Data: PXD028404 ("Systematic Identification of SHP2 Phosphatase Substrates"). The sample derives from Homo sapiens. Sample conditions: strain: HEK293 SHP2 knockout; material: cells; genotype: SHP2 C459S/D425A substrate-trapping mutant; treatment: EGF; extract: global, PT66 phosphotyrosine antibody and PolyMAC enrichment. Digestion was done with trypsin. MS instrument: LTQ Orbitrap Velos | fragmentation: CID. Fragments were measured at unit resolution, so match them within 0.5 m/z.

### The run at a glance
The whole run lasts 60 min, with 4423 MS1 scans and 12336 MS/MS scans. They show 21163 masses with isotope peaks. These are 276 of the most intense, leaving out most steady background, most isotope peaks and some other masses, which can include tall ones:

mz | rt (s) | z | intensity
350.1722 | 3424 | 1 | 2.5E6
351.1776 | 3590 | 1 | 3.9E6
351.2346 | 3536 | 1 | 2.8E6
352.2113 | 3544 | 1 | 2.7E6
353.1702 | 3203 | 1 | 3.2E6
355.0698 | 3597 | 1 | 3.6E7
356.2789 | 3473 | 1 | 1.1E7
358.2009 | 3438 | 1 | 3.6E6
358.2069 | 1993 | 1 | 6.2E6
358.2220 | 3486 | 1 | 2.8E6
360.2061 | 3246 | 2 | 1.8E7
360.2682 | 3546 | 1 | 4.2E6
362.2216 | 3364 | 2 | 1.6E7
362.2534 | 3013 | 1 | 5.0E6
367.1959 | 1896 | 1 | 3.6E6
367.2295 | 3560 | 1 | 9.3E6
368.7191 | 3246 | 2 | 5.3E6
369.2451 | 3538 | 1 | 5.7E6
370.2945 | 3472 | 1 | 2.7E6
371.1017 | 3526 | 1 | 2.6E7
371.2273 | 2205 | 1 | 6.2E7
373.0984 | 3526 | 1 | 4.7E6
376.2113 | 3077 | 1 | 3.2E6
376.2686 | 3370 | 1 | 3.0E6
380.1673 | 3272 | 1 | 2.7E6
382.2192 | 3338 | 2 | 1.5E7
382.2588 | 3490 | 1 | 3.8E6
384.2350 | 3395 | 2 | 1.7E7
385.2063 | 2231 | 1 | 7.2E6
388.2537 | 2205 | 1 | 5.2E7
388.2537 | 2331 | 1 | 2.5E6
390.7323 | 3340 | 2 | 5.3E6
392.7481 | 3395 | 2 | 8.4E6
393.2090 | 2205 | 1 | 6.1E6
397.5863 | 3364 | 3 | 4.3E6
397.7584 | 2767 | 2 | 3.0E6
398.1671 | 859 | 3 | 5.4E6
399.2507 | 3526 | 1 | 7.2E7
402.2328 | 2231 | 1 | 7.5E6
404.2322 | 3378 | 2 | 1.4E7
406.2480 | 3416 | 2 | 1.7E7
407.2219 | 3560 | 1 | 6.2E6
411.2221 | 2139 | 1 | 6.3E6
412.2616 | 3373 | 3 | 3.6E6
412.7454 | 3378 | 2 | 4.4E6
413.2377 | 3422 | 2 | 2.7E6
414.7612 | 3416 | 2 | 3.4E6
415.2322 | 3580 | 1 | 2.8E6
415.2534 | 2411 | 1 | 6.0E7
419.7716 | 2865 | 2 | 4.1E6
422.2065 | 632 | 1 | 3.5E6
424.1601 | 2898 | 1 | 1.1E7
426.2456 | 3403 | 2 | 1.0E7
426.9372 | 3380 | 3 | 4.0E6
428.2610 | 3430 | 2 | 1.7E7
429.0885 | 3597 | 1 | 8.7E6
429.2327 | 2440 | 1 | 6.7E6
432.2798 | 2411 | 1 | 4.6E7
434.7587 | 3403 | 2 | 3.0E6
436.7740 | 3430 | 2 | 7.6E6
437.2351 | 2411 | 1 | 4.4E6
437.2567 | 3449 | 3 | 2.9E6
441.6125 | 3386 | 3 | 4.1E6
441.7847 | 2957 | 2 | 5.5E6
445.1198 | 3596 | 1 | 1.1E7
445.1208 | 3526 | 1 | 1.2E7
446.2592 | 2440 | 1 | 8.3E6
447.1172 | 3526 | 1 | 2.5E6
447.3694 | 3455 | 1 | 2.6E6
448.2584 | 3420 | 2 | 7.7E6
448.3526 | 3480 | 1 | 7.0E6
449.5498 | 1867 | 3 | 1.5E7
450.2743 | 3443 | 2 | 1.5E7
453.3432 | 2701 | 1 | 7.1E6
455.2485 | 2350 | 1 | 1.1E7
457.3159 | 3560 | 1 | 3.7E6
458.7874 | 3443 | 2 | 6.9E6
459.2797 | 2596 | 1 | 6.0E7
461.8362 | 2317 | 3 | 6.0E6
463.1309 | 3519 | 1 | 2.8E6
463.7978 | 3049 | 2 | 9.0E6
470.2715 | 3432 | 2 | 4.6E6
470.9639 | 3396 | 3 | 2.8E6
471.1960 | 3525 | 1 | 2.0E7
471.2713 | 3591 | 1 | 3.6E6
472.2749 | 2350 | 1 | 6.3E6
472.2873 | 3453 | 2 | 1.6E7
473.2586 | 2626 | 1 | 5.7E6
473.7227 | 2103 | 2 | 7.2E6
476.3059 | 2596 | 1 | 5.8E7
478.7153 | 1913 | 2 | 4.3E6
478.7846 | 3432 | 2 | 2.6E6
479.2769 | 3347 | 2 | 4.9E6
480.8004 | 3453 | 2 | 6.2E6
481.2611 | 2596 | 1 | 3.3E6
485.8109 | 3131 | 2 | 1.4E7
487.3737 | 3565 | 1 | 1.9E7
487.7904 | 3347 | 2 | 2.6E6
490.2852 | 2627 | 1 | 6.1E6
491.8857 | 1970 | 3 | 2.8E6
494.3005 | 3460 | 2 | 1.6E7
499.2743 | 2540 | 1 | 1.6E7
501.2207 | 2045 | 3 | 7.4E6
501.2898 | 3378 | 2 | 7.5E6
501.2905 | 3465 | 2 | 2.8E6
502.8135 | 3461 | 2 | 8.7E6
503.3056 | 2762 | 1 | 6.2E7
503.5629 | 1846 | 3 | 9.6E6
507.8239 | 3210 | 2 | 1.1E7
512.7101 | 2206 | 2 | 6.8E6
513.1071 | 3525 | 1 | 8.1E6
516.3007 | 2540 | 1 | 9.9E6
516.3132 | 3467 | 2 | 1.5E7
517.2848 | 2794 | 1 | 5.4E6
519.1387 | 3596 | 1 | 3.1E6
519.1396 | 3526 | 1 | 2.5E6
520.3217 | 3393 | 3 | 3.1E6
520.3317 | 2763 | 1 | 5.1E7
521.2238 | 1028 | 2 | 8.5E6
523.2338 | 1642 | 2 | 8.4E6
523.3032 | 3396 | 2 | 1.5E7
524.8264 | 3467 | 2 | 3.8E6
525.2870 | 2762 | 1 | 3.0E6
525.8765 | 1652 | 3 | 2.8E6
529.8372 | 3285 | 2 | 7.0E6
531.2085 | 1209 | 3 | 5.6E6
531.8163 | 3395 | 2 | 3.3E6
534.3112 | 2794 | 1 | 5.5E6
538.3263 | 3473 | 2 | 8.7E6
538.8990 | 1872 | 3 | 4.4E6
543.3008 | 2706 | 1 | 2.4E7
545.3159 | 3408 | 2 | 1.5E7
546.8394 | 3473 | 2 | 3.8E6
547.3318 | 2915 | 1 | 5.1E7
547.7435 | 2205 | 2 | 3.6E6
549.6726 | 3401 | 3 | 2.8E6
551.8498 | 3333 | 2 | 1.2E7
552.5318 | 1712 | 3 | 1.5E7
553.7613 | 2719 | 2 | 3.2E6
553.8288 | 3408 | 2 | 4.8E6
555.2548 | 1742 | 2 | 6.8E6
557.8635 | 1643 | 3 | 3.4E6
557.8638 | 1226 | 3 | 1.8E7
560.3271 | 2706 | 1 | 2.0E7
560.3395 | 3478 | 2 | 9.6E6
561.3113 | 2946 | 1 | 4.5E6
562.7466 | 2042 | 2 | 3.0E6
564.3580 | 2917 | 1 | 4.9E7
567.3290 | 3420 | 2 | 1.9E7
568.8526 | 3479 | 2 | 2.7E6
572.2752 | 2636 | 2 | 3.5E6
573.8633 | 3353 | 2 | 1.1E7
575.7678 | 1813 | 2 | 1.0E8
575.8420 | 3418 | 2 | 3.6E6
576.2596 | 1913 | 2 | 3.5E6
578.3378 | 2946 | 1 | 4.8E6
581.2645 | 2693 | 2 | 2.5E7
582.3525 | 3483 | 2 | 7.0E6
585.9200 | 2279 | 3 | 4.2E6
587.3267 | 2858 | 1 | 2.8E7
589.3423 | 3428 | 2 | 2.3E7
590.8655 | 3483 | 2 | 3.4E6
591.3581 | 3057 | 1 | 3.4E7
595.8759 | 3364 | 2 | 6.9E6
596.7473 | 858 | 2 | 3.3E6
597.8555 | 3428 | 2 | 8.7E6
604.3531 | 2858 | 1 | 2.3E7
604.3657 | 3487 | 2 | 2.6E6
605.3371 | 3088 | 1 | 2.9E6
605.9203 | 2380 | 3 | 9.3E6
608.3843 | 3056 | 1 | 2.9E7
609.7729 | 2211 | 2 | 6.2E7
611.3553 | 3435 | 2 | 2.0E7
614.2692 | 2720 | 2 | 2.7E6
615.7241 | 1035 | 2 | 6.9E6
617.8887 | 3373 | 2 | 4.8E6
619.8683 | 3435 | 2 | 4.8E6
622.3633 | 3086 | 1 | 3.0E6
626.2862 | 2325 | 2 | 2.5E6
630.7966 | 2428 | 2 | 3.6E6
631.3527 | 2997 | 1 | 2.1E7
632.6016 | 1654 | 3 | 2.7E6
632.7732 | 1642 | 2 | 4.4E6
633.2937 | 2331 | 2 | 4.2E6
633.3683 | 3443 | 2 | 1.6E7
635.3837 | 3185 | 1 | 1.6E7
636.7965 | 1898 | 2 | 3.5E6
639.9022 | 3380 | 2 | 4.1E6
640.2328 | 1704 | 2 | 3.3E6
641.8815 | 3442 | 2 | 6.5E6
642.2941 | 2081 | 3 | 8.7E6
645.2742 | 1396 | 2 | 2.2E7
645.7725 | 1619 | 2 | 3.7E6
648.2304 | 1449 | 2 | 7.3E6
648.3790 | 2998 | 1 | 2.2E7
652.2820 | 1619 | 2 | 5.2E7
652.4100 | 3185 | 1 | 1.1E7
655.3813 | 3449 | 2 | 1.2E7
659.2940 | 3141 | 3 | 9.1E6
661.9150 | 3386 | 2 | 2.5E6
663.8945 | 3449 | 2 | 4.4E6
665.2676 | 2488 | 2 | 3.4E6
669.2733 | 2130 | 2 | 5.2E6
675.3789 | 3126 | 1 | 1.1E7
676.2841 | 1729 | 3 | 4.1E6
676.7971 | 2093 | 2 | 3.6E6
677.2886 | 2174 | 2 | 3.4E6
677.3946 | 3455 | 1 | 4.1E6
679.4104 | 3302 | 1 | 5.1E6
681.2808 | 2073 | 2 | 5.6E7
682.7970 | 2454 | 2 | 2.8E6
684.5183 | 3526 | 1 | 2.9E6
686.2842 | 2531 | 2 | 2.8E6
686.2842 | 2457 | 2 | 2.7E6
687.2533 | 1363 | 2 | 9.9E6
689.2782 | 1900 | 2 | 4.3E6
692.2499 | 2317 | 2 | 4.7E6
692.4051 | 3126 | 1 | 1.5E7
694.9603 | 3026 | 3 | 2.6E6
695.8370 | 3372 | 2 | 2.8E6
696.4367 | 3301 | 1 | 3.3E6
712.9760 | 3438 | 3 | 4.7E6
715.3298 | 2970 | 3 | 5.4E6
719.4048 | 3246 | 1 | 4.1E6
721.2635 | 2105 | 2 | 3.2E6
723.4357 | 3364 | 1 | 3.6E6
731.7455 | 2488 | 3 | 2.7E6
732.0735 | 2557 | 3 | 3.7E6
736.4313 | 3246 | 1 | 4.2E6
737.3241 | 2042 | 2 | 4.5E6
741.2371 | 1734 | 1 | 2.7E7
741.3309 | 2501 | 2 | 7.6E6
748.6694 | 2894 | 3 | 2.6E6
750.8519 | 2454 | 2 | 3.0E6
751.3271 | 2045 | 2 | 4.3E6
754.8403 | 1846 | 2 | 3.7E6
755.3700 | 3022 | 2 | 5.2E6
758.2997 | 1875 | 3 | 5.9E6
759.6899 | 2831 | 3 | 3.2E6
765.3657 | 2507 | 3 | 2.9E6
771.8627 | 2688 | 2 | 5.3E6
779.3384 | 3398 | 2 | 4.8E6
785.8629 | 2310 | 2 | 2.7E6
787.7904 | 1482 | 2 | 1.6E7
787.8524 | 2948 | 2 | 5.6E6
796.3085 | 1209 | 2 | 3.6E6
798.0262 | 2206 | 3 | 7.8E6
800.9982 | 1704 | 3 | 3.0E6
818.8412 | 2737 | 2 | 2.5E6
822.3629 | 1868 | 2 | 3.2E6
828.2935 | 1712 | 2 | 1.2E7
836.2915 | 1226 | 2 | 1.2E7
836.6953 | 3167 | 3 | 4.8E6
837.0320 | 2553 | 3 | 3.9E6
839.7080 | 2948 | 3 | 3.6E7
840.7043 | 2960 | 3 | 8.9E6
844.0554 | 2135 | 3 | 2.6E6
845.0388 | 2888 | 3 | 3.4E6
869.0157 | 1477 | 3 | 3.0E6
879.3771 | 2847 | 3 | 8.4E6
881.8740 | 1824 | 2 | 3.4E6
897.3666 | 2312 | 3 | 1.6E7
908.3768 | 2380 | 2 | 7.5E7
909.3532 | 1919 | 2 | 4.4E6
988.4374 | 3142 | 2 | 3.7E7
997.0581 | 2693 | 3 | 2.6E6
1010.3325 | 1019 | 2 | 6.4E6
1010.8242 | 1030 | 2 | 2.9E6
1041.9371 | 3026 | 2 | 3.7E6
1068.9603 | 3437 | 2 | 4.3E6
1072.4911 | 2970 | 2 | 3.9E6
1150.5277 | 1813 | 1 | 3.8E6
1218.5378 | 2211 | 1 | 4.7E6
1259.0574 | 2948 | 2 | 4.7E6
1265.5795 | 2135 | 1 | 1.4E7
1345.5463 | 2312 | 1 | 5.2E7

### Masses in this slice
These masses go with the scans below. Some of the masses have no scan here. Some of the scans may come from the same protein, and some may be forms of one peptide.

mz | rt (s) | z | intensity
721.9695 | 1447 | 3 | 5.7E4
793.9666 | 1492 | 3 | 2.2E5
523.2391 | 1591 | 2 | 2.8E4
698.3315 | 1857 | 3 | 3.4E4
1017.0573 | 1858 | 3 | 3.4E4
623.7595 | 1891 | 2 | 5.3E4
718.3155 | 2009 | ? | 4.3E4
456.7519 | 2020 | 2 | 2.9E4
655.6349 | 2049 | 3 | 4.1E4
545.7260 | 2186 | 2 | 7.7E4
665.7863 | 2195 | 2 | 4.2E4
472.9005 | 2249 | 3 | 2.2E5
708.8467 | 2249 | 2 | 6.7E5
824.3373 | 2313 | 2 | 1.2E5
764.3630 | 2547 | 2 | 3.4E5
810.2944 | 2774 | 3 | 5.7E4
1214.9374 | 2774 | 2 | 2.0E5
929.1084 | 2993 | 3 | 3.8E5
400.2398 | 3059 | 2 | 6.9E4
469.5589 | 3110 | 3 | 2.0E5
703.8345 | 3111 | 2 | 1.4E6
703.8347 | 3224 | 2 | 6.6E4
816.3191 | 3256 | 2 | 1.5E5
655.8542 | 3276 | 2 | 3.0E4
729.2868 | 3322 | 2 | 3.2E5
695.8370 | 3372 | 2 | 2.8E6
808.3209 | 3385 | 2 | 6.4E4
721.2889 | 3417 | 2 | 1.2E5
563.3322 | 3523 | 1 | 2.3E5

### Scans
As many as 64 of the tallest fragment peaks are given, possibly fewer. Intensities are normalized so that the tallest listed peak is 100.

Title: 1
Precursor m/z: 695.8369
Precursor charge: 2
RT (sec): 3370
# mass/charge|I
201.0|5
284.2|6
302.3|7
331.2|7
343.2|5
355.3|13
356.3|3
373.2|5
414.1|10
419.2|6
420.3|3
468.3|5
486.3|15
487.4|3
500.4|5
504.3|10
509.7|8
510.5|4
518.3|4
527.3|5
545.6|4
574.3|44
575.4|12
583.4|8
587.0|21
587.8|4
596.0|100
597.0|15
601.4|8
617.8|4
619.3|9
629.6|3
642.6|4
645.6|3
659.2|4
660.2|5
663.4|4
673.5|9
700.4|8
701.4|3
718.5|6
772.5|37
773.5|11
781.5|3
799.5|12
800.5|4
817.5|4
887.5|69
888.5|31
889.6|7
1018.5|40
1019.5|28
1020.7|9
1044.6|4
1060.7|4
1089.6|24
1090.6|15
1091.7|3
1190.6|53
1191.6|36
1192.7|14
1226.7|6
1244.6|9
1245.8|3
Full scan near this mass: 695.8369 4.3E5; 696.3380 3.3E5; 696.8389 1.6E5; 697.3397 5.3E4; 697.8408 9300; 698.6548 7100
Plausible peptides:
- TVTAMDVVY[Phospho]ALK 0.99
From: Histone H4 (H4C1, P62805)
Peak labels: b3-H2O at 284.2, b3 at 302.3, y3 at 331.2, b4-H2O at 355.3, b4 at 373.2, b5-H2O at 486.3, b5-H2O isotope at 487.4, b5 at 504.3, y4 at 574.3, y4 isotope at 575.4, y10-H2O^2+ at 587.0, y10^2+ at 596.0, b6-H2O at 601.4, b6 at 619.3, y5 at 673.5, b7-H2O at 700.4, b7 at 718.5, y6 at 772.5, y6 isotope at 773.5, b8-H2O at 799.5, b8 at 817.5, y7 at 887.5, y7 isotope at 888.5, y8 at 1018.5, y8 isotope at 1019.5, y9 at 1089.6, y9 isotope at 1090.6, y10 at 1190.6, y10 isotope at 1191.6, b11-H2O at 1226.7, b11 at 1244.6, b11 isotope at 1245.8

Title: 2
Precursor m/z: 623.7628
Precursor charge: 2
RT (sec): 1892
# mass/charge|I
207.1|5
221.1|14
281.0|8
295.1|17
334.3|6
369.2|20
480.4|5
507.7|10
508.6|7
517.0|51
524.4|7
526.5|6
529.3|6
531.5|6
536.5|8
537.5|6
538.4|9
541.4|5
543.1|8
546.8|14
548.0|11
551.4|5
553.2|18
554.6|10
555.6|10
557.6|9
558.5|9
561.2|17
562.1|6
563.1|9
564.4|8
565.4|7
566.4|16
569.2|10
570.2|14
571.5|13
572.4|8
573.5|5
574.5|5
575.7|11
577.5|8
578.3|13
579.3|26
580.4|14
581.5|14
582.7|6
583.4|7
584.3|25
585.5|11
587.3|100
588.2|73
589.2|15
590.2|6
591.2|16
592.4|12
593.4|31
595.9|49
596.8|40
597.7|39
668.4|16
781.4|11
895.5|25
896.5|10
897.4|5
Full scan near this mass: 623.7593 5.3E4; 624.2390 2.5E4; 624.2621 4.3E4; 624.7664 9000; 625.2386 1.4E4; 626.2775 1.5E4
Plausible peptides:
- DVHNLDY[Phospho]YK 0.80
- DVHNLDYY[Phospho]K 0.20
Too few site-determining ions to place the modification firmly.
From: Fibroblast growth factor receptor 3 (FGFR3, P22607)
Peak labels (first sequence): b3-H2O at 334.3, y7^2+ at 517.0, y3 at 553.2, y8^2+ at 566.4, b5 at 579.3, y4 at 668.4, y5 at 781.4, y6 at 895.5, y6 isotope at 896.5

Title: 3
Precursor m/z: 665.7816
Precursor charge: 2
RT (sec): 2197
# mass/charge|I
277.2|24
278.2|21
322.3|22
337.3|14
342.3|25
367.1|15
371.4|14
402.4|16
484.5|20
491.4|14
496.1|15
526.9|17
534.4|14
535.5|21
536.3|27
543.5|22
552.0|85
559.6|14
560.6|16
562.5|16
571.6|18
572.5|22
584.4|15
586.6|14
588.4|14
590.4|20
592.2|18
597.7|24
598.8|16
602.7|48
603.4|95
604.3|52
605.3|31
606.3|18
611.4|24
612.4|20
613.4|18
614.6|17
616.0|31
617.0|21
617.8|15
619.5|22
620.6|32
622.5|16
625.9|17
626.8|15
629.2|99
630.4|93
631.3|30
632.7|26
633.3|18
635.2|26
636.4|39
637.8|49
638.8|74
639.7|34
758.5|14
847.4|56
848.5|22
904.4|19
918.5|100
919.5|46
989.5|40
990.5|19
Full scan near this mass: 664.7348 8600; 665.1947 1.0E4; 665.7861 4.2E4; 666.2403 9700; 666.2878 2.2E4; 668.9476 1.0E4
Plausible peptides:
- LDLAAY[Phospho]DQEGR 0.90
From: Nuclear pore membrane glycoprotein 210 (NUP210, Q8TEM1)
Peak labels: b3 at 342.3, b5 at 484.5, y9^2+ at 552.0, y5 at 604.3, y6 at 847.4, y6 isotope at 848.5, y7 at 918.5, y7 isotope at 919.5, y8 at 989.5, y8 isotope at 990.5

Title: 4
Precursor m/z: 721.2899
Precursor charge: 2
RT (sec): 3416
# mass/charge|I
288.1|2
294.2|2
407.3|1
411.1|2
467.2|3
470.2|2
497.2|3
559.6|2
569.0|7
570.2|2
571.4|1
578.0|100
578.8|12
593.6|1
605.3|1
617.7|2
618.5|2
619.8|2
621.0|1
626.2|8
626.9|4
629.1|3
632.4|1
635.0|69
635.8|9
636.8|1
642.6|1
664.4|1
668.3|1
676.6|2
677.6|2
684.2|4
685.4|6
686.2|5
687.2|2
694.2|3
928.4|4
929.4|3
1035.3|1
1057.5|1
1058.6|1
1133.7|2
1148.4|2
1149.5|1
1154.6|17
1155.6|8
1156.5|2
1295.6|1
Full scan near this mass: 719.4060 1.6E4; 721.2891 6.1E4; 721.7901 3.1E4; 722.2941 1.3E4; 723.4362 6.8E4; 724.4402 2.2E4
Plausible peptides:
- [Acetyl]-MNPEY[Phospho]DYLFK 0.98
From: Ras-related protein Rab-1A (RAB1A, P62820) (or a close relative)
Peak labels: b2 at 288.1, b4-NH3 at 497.2, y8-H2O^2+ at 569.0, y8^2+ at 578.0, y9-H2O^2+ or y9-NH3^2+ at 626.2, y9^2+ at 635.0, y5 at 685.4, y6 at 928.4, y6 isotope at 929.4, y8 at 1154.6, y8 isotope at 1155.6

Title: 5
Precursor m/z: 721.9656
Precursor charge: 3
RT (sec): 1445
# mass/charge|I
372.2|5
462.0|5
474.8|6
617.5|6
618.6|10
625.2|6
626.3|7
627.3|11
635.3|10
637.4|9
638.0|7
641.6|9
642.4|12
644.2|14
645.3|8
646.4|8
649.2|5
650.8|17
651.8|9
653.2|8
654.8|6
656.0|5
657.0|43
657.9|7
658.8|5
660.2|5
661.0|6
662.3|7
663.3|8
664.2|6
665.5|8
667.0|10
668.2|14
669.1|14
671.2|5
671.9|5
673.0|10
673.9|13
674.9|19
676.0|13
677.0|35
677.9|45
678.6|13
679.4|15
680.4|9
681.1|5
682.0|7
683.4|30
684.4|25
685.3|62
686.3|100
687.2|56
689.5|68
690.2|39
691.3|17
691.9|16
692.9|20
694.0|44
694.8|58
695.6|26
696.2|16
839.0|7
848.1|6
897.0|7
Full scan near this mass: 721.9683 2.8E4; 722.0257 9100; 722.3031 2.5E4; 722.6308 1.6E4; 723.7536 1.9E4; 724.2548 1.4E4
Plausible peptides:
- RSRPTSEGSDIES[Phospho]T[Phospho]EPQK 0.35
- RS[Phospho]RPTSEGS[Phospho]DIESTEPQK 0.15
- RSRPTSEGS[Phospho]DIEST[Phospho]EPQK 0.10
- RSRPTS[Phospho]EGS[Phospho]DIESTEPQK 0.10
Too few site-determining ions to place the modification firmly.
From: La-related protein 7 (LARP7, Q4G0J3), if the peptide is right
Peak labels (first sequence): b6 at 685.3, precursor-H3PO4^3+ at 689.5, b13-H3PO4^2+ at 692.9, b15-H3PO4^2+ at 848.1

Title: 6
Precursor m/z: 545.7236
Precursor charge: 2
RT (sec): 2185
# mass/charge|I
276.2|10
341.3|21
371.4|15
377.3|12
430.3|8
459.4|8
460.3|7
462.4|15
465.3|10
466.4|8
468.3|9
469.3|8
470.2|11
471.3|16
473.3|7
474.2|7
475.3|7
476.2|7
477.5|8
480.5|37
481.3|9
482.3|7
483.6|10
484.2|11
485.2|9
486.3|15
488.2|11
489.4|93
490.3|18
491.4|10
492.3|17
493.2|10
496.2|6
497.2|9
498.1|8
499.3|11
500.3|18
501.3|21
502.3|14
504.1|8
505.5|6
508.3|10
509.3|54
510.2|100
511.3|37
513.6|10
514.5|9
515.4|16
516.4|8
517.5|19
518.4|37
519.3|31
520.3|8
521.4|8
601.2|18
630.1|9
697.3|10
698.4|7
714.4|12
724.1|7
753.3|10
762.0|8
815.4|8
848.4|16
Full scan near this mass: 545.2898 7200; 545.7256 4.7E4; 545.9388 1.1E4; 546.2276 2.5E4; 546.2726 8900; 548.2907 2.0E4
Plausible peptides:
- [Acetyl]-AEY[Phospho]DLTTR 0.99
From: Eukaryotic translation initiation factor 3 subunit E (EIF3E, P60228)
Peak labels: y2 at 276.2, y3 at 377.3, b3-H2O at 468.3, y4-NH3 at 473.3, b3 at 486.3, y7^2+ at 489.4, b4 at 601.2, b5 at 714.4, b6 at 815.4, y6 at 848.4

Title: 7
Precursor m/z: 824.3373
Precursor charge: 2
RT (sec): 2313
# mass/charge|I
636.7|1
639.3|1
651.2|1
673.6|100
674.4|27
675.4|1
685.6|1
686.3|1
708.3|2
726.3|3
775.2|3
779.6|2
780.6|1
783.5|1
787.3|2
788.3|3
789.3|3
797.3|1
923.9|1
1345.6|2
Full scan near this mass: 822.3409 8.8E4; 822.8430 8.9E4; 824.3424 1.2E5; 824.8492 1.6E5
Plausible peptides: no reliable match

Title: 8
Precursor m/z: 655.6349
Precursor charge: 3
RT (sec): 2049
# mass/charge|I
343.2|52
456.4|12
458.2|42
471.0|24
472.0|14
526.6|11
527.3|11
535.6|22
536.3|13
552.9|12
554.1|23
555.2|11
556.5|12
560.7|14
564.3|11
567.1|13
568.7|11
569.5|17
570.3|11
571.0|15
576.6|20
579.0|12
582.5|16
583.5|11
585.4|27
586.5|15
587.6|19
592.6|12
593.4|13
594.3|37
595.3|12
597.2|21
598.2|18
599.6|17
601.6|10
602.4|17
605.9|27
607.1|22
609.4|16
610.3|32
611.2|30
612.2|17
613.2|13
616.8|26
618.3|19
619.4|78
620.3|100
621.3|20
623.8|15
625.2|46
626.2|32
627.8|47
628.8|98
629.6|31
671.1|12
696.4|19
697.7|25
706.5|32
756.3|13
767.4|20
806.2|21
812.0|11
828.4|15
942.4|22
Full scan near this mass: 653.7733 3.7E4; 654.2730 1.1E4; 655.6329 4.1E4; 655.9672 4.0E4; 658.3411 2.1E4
Plausible peptides:
- GPEAAGAAAAQQGGY[Phospho]EIPAR 0.99
From: Kinesin light chain 3 (KLC3, Q6P597)
Peak labels: y3 at 343.2, y4 at 456.4, b7 at 554.1, b7 isotope at 555.2, b14^2+ at 569.5, y5 at 585.4, b8 at 625.2, y12^2+ at 671.1, b9 at 696.4, y13^2+ at 706.5, b10 at 767.4, y16^2+ at 806.2, b17^2+ at 812.0, y6 at 828.4, y8 at 942.4

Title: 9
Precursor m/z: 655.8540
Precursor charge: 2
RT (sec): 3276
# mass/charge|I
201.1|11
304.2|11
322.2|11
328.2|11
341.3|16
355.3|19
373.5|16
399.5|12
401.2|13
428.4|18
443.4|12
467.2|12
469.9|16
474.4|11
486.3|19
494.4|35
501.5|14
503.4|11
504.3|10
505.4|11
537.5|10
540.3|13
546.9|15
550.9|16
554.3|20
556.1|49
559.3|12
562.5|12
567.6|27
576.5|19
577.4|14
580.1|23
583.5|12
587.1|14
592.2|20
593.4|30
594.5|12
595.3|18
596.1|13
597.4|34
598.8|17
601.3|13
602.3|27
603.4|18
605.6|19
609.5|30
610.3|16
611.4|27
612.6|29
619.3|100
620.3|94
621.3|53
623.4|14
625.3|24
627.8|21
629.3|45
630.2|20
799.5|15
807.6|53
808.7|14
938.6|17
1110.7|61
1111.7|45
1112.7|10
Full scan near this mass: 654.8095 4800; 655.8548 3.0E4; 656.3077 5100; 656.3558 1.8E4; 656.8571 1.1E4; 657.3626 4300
Relative to scan 1, the neutral mass is about 79.97 Da lighter. The peaks in common include that scan's b6. Shifted by that mass: that scan's y4 to 494.4, y5 to 593.4, y7 to 807.6, y8 to 938.6, y10 to 1110.7.
Plausible peptides:
- TVTAMDVVYALK 0.99
From: Histone H4 (H4C1, P62805)
Peak labels: b2 at 201.1, b4-H2O at 355.3, y8^2+ at 469.9, b5-H2O at 486.3, y4 at 494.4, y9^2+ at 505.4, y10^2+ at 556.1, y5 at 593.4, y5 isotope at 594.5, b6-H2O at 601.3, y11^2+ at 605.6, b6 at 619.3, b8-H2O at 799.5, y7 at 807.6, y7 isotope at 808.7, y8 at 938.6, y10 at 1110.7, y10 isotope at 1111.7

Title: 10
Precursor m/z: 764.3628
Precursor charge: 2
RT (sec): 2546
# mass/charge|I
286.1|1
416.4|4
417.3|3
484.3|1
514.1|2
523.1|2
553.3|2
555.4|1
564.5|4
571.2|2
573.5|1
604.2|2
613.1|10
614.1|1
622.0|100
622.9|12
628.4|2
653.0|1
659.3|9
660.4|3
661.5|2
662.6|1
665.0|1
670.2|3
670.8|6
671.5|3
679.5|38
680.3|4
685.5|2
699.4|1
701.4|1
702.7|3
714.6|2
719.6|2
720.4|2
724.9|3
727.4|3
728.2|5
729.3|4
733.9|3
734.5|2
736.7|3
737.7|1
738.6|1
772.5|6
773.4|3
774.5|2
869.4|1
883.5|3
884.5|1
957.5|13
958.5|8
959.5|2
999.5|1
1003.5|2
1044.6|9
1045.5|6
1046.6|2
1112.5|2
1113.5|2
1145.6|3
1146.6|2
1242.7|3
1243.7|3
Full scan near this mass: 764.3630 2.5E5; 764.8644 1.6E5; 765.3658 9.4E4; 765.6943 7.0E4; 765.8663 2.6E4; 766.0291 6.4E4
Plausible peptides:
- AVDPTSGQLY[Phospho]GLAR 0.99
From: Nuclear pore membrane glycoprotein 210 (NUP210, Q8TEM1)
Peak labels: y4 at 416.4, b6-H2O at 553.3, y11-H2O^2+ at 613.1, y11^2+ at 622.0, y5 at 659.3, y5 isotope at 660.4, y12^2+ at 679.5, y6 at 772.5, y6 isotope at 773.4, y7-NH3 at 883.5, y7-NH3 isotope at 884.5, y8 at 957.5, y8 isotope at 958.5, y9 at 1044.6, y9 isotope at 1045.5, b10 at 1112.5, y10 at 1145.6, y10 isotope at 1146.6, y11 at 1242.7, y11 isotope at 1243.7

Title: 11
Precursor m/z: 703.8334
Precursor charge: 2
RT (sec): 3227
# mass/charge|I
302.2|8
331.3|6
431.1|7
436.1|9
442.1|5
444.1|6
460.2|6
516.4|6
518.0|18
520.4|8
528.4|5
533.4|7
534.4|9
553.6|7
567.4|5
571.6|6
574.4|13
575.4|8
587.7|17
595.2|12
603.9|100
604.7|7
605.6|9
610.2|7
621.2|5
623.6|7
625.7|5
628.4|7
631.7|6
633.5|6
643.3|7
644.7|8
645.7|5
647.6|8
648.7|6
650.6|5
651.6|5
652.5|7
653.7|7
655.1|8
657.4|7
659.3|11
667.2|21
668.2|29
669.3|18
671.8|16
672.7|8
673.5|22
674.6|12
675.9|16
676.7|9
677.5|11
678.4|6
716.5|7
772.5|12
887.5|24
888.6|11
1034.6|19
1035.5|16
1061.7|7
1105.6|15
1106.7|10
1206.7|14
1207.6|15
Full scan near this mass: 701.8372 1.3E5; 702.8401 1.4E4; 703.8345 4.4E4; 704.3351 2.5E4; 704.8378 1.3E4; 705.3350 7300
Against scan 1, this peptide measures about 15.99 Da heavier. Shared peaks include scan 1's b3, y3, y4, y5, y6 and y7. Shifted by that mass, divided by the ion's charge: scan 1's b5 to 520.4, y8 to 1034.6, y9 to 1105.6, y10 to 1206.7, y10^2+ to 603.9.
Plausible peptides:
- TVTAM[Oxidation]DVVY[Phospho]ALK 0.99
From: Histone H4 (H4C1, P62805)
Peak labels: b3 at 302.2, y3 at 331.3, y8^2+ at 518.0, b5 at 520.4, y4 at 574.4, y10^2+ at 603.9, y5 at 673.5, y5 isotope at 674.6, b7-H2O at 716.5, y6 at 772.5, y7 at 887.5, y7 isotope at 888.6, y8 at 1034.6, y9 at 1105.6, y9 isotope at 1106.7, y10 at 1206.7

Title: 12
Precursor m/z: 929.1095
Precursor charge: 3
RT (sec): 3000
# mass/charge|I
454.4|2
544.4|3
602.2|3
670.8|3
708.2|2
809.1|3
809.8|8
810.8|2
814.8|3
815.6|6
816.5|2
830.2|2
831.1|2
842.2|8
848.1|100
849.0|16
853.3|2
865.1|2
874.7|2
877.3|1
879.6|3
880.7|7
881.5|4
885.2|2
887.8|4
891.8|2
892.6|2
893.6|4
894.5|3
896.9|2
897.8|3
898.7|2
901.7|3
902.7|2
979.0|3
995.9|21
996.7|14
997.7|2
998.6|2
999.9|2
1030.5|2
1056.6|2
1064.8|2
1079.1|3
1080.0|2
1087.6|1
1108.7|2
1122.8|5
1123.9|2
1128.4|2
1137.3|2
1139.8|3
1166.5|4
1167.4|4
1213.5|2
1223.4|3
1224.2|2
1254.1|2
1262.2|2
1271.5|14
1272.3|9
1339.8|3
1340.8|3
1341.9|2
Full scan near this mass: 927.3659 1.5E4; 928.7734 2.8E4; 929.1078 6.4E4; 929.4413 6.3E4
Plausible peptides:
- GSVPLSSS[Phospho]PPATHFPDETEITNPVPK isolated at M+1 0.45
- GSVPLSS[Phospho]SPPATHFPDETEITNPVPK isolated at M+1 0.10
- GSVPLS[Phospho]SSPPATHFPDETEITNPVPK isolated at M+1 0.05
Too few site-determining ions to place the modification firmly.
From: DNA topoisomerase 2-alpha (TOP2A, P11388), if the peptide is right
Peak labels (first sequence): y23-NH3^3+ or y23-H2O^3+ at 842.2, y23^3+ at 848.1, y8-H2O at 879.6, y18^2+ at 995.9, y19^2+ at 1079.1, y23^2+ or b24^2+ at 1271.5, y12 at 1339.8, y12 isotope at 1340.8

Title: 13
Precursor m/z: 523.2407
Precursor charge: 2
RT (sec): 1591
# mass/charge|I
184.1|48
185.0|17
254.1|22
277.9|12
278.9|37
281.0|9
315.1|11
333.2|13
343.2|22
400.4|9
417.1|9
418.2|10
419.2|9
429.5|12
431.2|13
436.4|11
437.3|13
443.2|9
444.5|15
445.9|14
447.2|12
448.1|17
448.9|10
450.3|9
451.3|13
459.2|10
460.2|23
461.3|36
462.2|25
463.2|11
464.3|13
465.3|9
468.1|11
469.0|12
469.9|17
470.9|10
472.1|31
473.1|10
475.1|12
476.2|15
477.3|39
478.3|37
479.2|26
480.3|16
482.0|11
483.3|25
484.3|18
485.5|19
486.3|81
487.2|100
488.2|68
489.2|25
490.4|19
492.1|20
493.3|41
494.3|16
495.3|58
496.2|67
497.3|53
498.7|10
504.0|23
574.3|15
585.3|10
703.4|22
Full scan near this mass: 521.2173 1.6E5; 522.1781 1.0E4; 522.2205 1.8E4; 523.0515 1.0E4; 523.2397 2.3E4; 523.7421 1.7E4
Plausible peptides:
- VY[Phospho]ELQASR 0.90
From: Eukaryotic translation initiation factor 3 subunit L (EIF3L, Q9Y262)
Peak labels: y3 at 333.2, b2 at 343.2, y4 at 461.3, b3 at 472.1, b3 isotope at 473.1, y5 at 574.3, b4 at 585.3, y6 at 703.4

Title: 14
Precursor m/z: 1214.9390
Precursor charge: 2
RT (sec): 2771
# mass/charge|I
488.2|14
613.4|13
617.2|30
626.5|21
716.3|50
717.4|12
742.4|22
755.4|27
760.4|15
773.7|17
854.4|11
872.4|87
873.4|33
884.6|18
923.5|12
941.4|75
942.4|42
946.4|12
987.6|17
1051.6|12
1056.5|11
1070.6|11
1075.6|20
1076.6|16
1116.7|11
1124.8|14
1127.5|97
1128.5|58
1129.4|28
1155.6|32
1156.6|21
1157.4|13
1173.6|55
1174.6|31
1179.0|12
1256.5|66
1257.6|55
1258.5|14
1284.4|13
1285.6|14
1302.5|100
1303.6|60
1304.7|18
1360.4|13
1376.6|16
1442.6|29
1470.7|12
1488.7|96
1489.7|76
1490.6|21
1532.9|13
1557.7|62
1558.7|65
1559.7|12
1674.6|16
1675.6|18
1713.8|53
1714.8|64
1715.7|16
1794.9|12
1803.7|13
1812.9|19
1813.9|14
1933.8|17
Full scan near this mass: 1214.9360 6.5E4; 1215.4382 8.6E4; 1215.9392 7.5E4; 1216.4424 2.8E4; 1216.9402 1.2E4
Plausible peptides:
- DY[Phospho]EEVGVDSVEGEGEEEGEEY 0.99
From: Tubulin alpha-1A chain (TUBA1A, Q71U36) (or a close relative)
Peak labels: b3 at 488.2, b4 at 617.2, b5 at 716.3, b5 isotope at 717.4, y6 at 755.4, b7-H2O at 854.4, b7 at 872.4, b7 isotope at 873.4, y8-H2O at 923.5, y8 at 941.4, y8 isotope at 942.4, b9-H2O at 1056.5, y9 at 1070.6, y10 at 1127.5, y10 isotope at 1128.5, b10-H2O at 1155.6, b10-H2O isotope at 1156.6, b10 at 1173.6, b10 isotope at 1174.6, y11 at 1256.5, y11 isotope at 1257.6, b11 at 1302.5, b11 isotope at 1303.6, y13 at 1442.6, b13-H2O at 1470.7, b13 at 1488.7, b13 isotope at 1489.7, y14 at 1557.7, y14 isotope at 1558.7, b15 at 1674.6, b15 isotope at 1675.6, y16 at 1713.8, y16 isotope at 1714.8, y17-H2O at 1794.9, b16 at 1803.7, y17 at 1812.9, y17 isotope at 1813.9

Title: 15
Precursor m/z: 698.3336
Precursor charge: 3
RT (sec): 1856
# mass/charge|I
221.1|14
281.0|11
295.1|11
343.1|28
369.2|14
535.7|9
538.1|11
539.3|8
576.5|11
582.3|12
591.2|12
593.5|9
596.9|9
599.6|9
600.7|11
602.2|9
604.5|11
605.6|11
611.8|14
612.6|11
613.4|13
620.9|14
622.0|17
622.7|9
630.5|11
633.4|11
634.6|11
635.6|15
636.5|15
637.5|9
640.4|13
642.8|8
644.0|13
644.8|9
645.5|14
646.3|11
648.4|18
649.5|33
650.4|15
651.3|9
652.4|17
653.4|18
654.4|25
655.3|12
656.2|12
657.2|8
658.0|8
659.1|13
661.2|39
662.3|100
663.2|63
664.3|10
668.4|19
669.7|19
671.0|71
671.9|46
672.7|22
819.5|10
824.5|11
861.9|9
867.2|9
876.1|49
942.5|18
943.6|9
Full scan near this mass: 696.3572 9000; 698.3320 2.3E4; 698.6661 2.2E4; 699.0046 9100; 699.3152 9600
Against scan 8, this peptide measures about 128.10 Da heavier. Recurring here: that scan's y3, y8 and y12^2+. Shifted by that mass, divided by the ion's charge: that scan's b9 to 824.5 (b10 here), b14^2+ to 633.4 (b15^2+ here), b17^2+ to 876.1 (b18^2+ here).
Plausible peptides:
- KGPEAAGAAAAQQGGY[Phospho]EIPAR 0.90
From: Kinesin light chain 3 (KLC3, Q6P597)
Peak labels: y3 at 343.1, b13^2+ at 576.5, b15^2+ at 633.4, y11^2+ at 635.6, y12^2+ at 671.0, b17^2+ at 819.5, b10 at 824.5, b18^2+ at 876.1, y8 at 942.5, y8 isotope at 943.6

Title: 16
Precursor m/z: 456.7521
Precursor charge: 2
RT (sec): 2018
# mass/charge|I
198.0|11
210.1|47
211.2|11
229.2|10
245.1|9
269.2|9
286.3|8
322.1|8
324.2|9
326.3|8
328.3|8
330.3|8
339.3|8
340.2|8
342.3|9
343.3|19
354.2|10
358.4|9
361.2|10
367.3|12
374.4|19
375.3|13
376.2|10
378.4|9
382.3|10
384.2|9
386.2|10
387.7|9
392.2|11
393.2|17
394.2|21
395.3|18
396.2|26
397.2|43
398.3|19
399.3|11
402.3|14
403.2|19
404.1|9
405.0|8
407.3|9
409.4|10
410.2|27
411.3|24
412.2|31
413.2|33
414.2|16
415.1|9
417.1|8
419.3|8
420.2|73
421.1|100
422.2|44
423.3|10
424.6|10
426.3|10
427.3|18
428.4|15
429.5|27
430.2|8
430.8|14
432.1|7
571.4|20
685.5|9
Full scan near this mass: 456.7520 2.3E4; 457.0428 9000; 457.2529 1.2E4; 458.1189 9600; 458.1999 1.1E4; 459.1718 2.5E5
Plausible peptides: no peptide assigned

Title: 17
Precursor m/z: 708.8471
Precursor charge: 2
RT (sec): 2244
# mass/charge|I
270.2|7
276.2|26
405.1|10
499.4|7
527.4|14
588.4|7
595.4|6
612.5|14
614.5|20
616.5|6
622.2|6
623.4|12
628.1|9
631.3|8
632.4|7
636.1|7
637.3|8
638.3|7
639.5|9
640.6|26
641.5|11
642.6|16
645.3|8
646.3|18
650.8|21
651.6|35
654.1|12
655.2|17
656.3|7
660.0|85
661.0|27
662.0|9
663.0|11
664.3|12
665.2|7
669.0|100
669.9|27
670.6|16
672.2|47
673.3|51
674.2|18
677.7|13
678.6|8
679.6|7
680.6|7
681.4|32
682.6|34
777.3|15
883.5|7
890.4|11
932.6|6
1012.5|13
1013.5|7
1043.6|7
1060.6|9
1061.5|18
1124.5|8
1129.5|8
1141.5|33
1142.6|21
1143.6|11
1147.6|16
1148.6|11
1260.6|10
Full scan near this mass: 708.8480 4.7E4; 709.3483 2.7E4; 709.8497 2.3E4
Plausible peptides:
- RISGLIY[Phospho]EETR 0.99
From: Histone H4 (H4C1, P62805)
Peak labels: b2 at 270.2, y2 at 276.2, y3 at 405.1, a5 at 499.4, b5 at 527.4, a6 at 612.5, b6-NH3 at 623.4, b6 at 640.6, b6 isotope at 641.5, y5 at 777.3, b7 at 883.5, y6 at 890.4, b8 at 1012.5, b8 isotope at 1013.5, y8-NH3 at 1043.6, y8 at 1060.6, b9-NH3 at 1124.5, y9-H2O at 1129.5, b9 at 1141.5, b9 isotope at 1142.6, y9 at 1147.6, y9 isotope at 1148.6, y10 at 1260.6

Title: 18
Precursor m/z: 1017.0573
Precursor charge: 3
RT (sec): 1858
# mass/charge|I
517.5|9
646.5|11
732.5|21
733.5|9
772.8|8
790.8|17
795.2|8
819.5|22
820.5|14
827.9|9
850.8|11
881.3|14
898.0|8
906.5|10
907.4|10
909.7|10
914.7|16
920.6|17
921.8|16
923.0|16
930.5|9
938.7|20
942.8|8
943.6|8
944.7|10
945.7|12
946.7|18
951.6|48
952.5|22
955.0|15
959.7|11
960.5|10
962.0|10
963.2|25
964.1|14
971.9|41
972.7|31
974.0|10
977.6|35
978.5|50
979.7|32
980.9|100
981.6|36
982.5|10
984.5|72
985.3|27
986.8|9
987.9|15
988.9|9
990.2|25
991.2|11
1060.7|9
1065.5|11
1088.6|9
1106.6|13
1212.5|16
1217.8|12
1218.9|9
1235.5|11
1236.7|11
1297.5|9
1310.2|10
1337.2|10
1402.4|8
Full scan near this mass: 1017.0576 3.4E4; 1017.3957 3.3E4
Plausible peptides:
- SEAAAPHTDAGGGLS[Phospho]S[Phospho]DEEEGTSSQAEAAR isolated at M+1 0.30
- S[Phospho]EAAAPHTDAGGGLSS[Phospho]DEEEGTSSQAEAAR isolated at M+1 0.20
- S[Phospho]EAAAPHTDAGGGLS[Phospho]SDEEEGTSSQAEAAR isolated at M+1 0.15
- SEAAAPHT[Phospho]DAGGGLSS[Phospho]DEEEGTSSQAEAAR isolated at M+1 0.10
Too few site-determining ions to place the modification firmly.
From: DNA repair protein complementing XP-C cells (XPC, Q01831), if the peptide is right
Peak labels (first sequence): y5 at 517.5, b7-H2O at 646.5, y7 at 732.5, y7 isotope at 733.5, y8 at 819.5, y8 isotope at 820.5, y9 at 920.6, b19-H3PO4^2+ at 923.0, y18-H3PO4^2+ at 943.6, b10 at 951.6, b10 isotope at 952.5, b19^2+ at 971.9, y10 at 977.6, precursor-H3PO4^3+ at 984.5, b12 at 1065.5, y11-H2O at 1088.6, y11 at 1106.6, b25-H3PO4^2+ or b14-H2O at 1217.8, y25^2+ at 1310.2, b28^2+ at 1402.4

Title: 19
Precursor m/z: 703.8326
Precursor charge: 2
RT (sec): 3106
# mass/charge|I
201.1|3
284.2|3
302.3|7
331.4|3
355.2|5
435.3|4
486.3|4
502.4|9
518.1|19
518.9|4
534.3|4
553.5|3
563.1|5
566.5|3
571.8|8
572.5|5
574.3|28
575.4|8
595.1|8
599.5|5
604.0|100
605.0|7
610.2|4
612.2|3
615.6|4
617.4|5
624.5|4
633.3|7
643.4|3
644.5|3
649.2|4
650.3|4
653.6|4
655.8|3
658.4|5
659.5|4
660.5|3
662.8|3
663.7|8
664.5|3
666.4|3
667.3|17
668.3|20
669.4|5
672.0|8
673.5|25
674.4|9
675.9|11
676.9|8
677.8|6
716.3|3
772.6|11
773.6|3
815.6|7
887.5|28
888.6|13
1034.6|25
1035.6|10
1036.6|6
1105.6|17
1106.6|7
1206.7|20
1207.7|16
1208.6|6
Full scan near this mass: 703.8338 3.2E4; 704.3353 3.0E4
Same precursor as scan 11, but 2 min earlier. Shared peaks include scan 11's y5, y6, y7, y8, y8^2+, y9, y10 and y10^2+.
Plausible peptides:
- TVTAM[Oxidation]DVVY[Phospho]ALK 0.99
From: Histone H4 (H4C1, P62805)
Peak labels: b2 at 201.1, b3-H2O at 284.2, b3 at 302.3, y3 at 331.4, b5-H2O at 502.4, y8^2+ at 518.1, y9^2+ at 553.5, y4 at 574.3, y4 isotope at 575.4, y10-H2O^2+ at 595.1, y10^2+ at 604.0, b6-H2O at 617.4, y5 at 673.5, y5 isotope at 674.4, b7-H2O at 716.3, y6 at 772.6, y6 isotope at 773.6, b8-H2O at 815.6, y7 at 887.5, y7 isotope at 888.6, y8 at 1034.6, y8 isotope at 1035.6, y9 at 1105.6, y9 isotope at 1106.6, y10 at 1206.7, y10 isotope at 1207.7

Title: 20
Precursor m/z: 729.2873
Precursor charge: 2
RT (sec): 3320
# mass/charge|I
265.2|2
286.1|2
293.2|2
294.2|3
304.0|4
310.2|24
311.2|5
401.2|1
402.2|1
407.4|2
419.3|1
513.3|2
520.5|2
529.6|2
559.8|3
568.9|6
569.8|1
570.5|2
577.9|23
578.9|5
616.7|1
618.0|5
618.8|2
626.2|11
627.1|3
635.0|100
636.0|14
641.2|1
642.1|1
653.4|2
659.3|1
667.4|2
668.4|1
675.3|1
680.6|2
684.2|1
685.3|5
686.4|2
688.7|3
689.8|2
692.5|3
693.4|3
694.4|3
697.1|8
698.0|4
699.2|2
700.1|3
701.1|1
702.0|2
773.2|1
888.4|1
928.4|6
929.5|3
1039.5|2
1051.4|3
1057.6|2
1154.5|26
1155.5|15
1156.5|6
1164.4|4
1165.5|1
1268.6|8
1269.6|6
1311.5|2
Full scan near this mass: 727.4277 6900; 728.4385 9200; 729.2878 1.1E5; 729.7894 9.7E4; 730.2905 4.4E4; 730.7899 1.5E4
Compared with scan 4, this peptide measures about 15.99 Da heavier. The peaks in common include scan 4's y5, y6, y8, y8^2+ and y9^2+. Moved by the same mass: scan 4's b2 to 304.0.
Plausible peptides:
- [Acetyl]-M[Oxidation]NPEY[Phospho]DYLFK 0.99
From: Ras-related protein Rab-1A (RAB1A, P62820) (or a close relative)
Peak labels: b2-H2O at 286.1, y2 at 294.2, b2 at 304.0, b4-NH3 at 513.3, y8^2+ at 577.9, y9-H2O^2+ or y9-NH3^2+ at 626.2, y9^2+ at 635.0, y5 at 685.3, y5 isotope at 686.4, y6 at 928.4, y6 isotope at 929.5, y7-H2O at 1039.5, b7 at 1051.4, y8 at 1154.5, y8 isotope at 1155.5, b8 at 1164.4, b8 isotope at 1165.5, y9 at 1268.6, y9 isotope at 1269.6, b9 at 1311.5

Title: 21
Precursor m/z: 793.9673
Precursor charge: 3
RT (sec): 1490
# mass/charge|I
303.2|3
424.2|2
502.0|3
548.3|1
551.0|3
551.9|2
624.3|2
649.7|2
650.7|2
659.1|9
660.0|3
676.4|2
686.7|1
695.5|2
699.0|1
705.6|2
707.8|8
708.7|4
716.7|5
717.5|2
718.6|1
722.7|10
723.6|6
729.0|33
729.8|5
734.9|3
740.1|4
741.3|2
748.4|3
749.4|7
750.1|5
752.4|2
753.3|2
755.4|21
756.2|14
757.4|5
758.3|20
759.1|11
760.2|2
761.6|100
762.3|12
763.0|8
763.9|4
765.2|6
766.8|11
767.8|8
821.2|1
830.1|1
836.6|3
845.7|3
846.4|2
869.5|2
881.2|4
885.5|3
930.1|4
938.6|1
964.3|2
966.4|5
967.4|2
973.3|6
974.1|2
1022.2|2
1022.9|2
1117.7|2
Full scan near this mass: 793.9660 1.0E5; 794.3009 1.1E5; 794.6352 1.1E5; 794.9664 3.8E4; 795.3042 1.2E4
Plausible peptides: none found

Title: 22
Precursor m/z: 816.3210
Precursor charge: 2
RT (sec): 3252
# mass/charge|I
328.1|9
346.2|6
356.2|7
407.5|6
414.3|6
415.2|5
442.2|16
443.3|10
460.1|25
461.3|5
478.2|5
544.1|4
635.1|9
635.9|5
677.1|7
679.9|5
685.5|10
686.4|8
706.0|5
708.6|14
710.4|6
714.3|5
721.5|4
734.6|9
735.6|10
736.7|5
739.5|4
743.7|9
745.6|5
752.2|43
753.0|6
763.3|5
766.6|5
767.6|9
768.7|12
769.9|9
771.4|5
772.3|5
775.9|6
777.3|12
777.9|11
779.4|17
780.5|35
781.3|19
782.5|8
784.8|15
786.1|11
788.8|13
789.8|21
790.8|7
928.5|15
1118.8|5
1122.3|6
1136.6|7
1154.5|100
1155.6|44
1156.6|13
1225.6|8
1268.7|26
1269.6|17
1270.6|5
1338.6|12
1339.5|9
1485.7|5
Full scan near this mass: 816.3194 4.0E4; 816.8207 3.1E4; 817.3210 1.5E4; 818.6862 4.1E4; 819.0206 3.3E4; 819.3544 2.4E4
Relative to scan 20, this peptide measures about 174.07 Da heavier. Recurring here: scan 20's y5, y6, y8, y9 and y9^2+. Shifted by that mass: that scan's b2 to 478.2 (b4 here), b8 to 1338.6 (b10 here).
Plausible peptides:
- [Acetyl]-SSM[Oxidation]NPEY[Phospho]DYLFK 0.95
From: Ras-related protein Rab-1A (RAB1A, P62820)
Peak labels: b3-H2O at 346.2, y3 at 407.5, b4-H2O at 460.1, b4 at 478.2, y9^2+ at 635.1, y5 at 685.5, y10^2+ at 708.6, y11^2+ at 752.2, y6 at 928.5, y8-H2O at 1136.6, y8 at 1154.5, y8 isotope at 1155.6, y9 at 1268.7, y9 isotope at 1269.6, b10 at 1338.6, b10 isotope at 1339.5

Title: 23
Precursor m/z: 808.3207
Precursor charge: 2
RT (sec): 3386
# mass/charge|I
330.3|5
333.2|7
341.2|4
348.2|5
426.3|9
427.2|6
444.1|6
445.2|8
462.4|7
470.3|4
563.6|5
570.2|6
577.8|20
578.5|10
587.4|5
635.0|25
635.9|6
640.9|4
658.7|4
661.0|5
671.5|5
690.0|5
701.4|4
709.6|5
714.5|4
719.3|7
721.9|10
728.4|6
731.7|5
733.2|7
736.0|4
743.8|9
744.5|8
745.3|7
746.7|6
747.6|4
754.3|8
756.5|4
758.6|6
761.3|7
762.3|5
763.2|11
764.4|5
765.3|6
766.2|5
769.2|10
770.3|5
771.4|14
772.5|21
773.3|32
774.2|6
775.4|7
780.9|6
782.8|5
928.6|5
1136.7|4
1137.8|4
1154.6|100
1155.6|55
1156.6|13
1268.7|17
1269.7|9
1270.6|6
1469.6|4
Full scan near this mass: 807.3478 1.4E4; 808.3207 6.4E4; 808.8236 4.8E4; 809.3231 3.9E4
Compared with scan 22, this peptide measures about 16.00 Da lighter. Shared peaks include scan 22's y6, y8, y9 and y9^2+. Moved by the same mass, divided by the ion's charge: that scan's b4 to 462.4, y11^2+ to 743.8.
Plausible peptides:
- [Acetyl]-SSMNPEY[Phospho]DYLFK 0.55
- [Acetyl]-SSMNPEYDY[Phospho]LFK 0.40
Too few site-determining ions to place the modification firmly.
From: Ras-related protein Rab-1A (RAB1A, P62820)
Peak labels (first sequence): b3-H2O at 330.3, b3 at 348.2, b4-NH3 at 445.2, b4 at 462.4, y8^2+ at 577.8, y9^2+ at 635.0, b6-NH3 at 671.5, y11^2+ at 743.8, y6 at 928.6, y8-H2O at 1136.7, y8 at 1154.6, y8 isotope at 1155.6, y9 at 1268.7, y9 isotope at 1269.7

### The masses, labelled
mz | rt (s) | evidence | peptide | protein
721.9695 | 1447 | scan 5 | RSRPTSEGSDIES[Phospho]T[Phospho]EPQK (only a guess) | LARP7, if the peptide is right
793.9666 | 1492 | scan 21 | not assigned | -
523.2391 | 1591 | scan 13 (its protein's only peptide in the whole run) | VY[Phospho]ELQASR | EIF3L (rests on one peptide)
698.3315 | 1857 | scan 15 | KGPEAAGAAAAQQGGY[Phospho]EIPAR | KLC3
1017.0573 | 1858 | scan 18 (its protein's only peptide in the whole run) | SEAAAPHTDAGGGLS[Phospho]S[Phospho]DEEEGTSSQAEAAR isolated at M+1 (only a guess) | XPC, if the peptide is right (rests on one peptide)
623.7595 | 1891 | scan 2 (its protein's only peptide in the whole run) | DVHNLDY[Phospho]YK (site uncertain) | FGFR3 (rests on one peptide)
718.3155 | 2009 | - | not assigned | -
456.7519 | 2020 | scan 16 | not assigned | -
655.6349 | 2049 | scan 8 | GPEAAGAAAAQQGGY[Phospho]EIPAR | KLC3
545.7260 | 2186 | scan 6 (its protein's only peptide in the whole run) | [Acetyl]-AEY[Phospho]DLTTR | EIF3E (rests on one peptide)
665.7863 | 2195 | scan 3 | LDLAAY[Phospho]DQEGR | NUP210
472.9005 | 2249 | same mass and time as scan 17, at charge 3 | RISGLIY[Phospho]EETR | H4C1
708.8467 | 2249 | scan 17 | RISGLIY[Phospho]EETR | H4C1
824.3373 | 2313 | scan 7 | not assigned | -
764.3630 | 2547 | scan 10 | AVDPTSGQLY[Phospho]GLAR | NUP210
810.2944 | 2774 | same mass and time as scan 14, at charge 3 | DY[Phospho]EEVGVDSVEGEGEEEGEEY | TUBA1A (or a close relative)
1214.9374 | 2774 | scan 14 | DY[Phospho]EEVGVDSVEGEGEEEGEEY | TUBA1A (or a close relative)
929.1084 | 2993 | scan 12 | GSVPLSSS[Phospho]PPATHFPDETEITNPVPK isolated at M+1 (only a guess) | TOP2A, if the peptide is right
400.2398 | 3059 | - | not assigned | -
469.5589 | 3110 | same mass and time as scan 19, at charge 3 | TVTAM[Oxidation]DVVY[Phospho]ALK | H4C1
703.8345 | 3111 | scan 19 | TVTAM[Oxidation]DVVY[Phospho]ALK | H4C1
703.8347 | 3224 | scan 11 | TVTAM[Oxidation]DVVY[Phospho]ALK | H4C1
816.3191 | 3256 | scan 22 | [Acetyl]-SSM[Oxidation]NPEY[Phospho]DYLFK | RAB1A
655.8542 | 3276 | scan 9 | TVTAMDVVYALK | H4C1
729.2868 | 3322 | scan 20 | [Acetyl]-M[Oxidation]NPEY[Phospho]DYLFK | RAB1A (or a close relative)
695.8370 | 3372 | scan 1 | TVTAMDVVY[Phospho]ALK | H4C1
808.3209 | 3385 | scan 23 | [Acetyl]-SSMNPEY[Phospho]DYLFK (site uncertain) | RAB1A
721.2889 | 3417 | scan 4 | [Acetyl]-MNPEY[Phospho]DYLFK | RAB1A (or a close relative)
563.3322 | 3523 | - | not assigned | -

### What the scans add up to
- Scans 1, 9, 11, 17 and 19: 2 peptides of Histone H4 (H4C1, P62805). These scans cover residues 46-56 and 81-92 of its 103 residues.
- Scans 3 and 10: 2 peptides of Nuclear pore membrane glycoprotein 210 (NUP210, Q8TEM1). These scans cover residues 787-797 and 1259-1272 of its 1887 residues.
- Scans 4, 20, 22 and 23: 2 peptides of Ras-related protein Rab-1A (RAB1A, P62820). These scans cover residues 2-13 of its 205 residues. 1 of the peptides could also come from a close relative.
- Scans 8 and 15: 2 peptides of Kinesin light chain 3 (KLC3, Q6P597). These scans cover residues 186-206 of its 504 residues.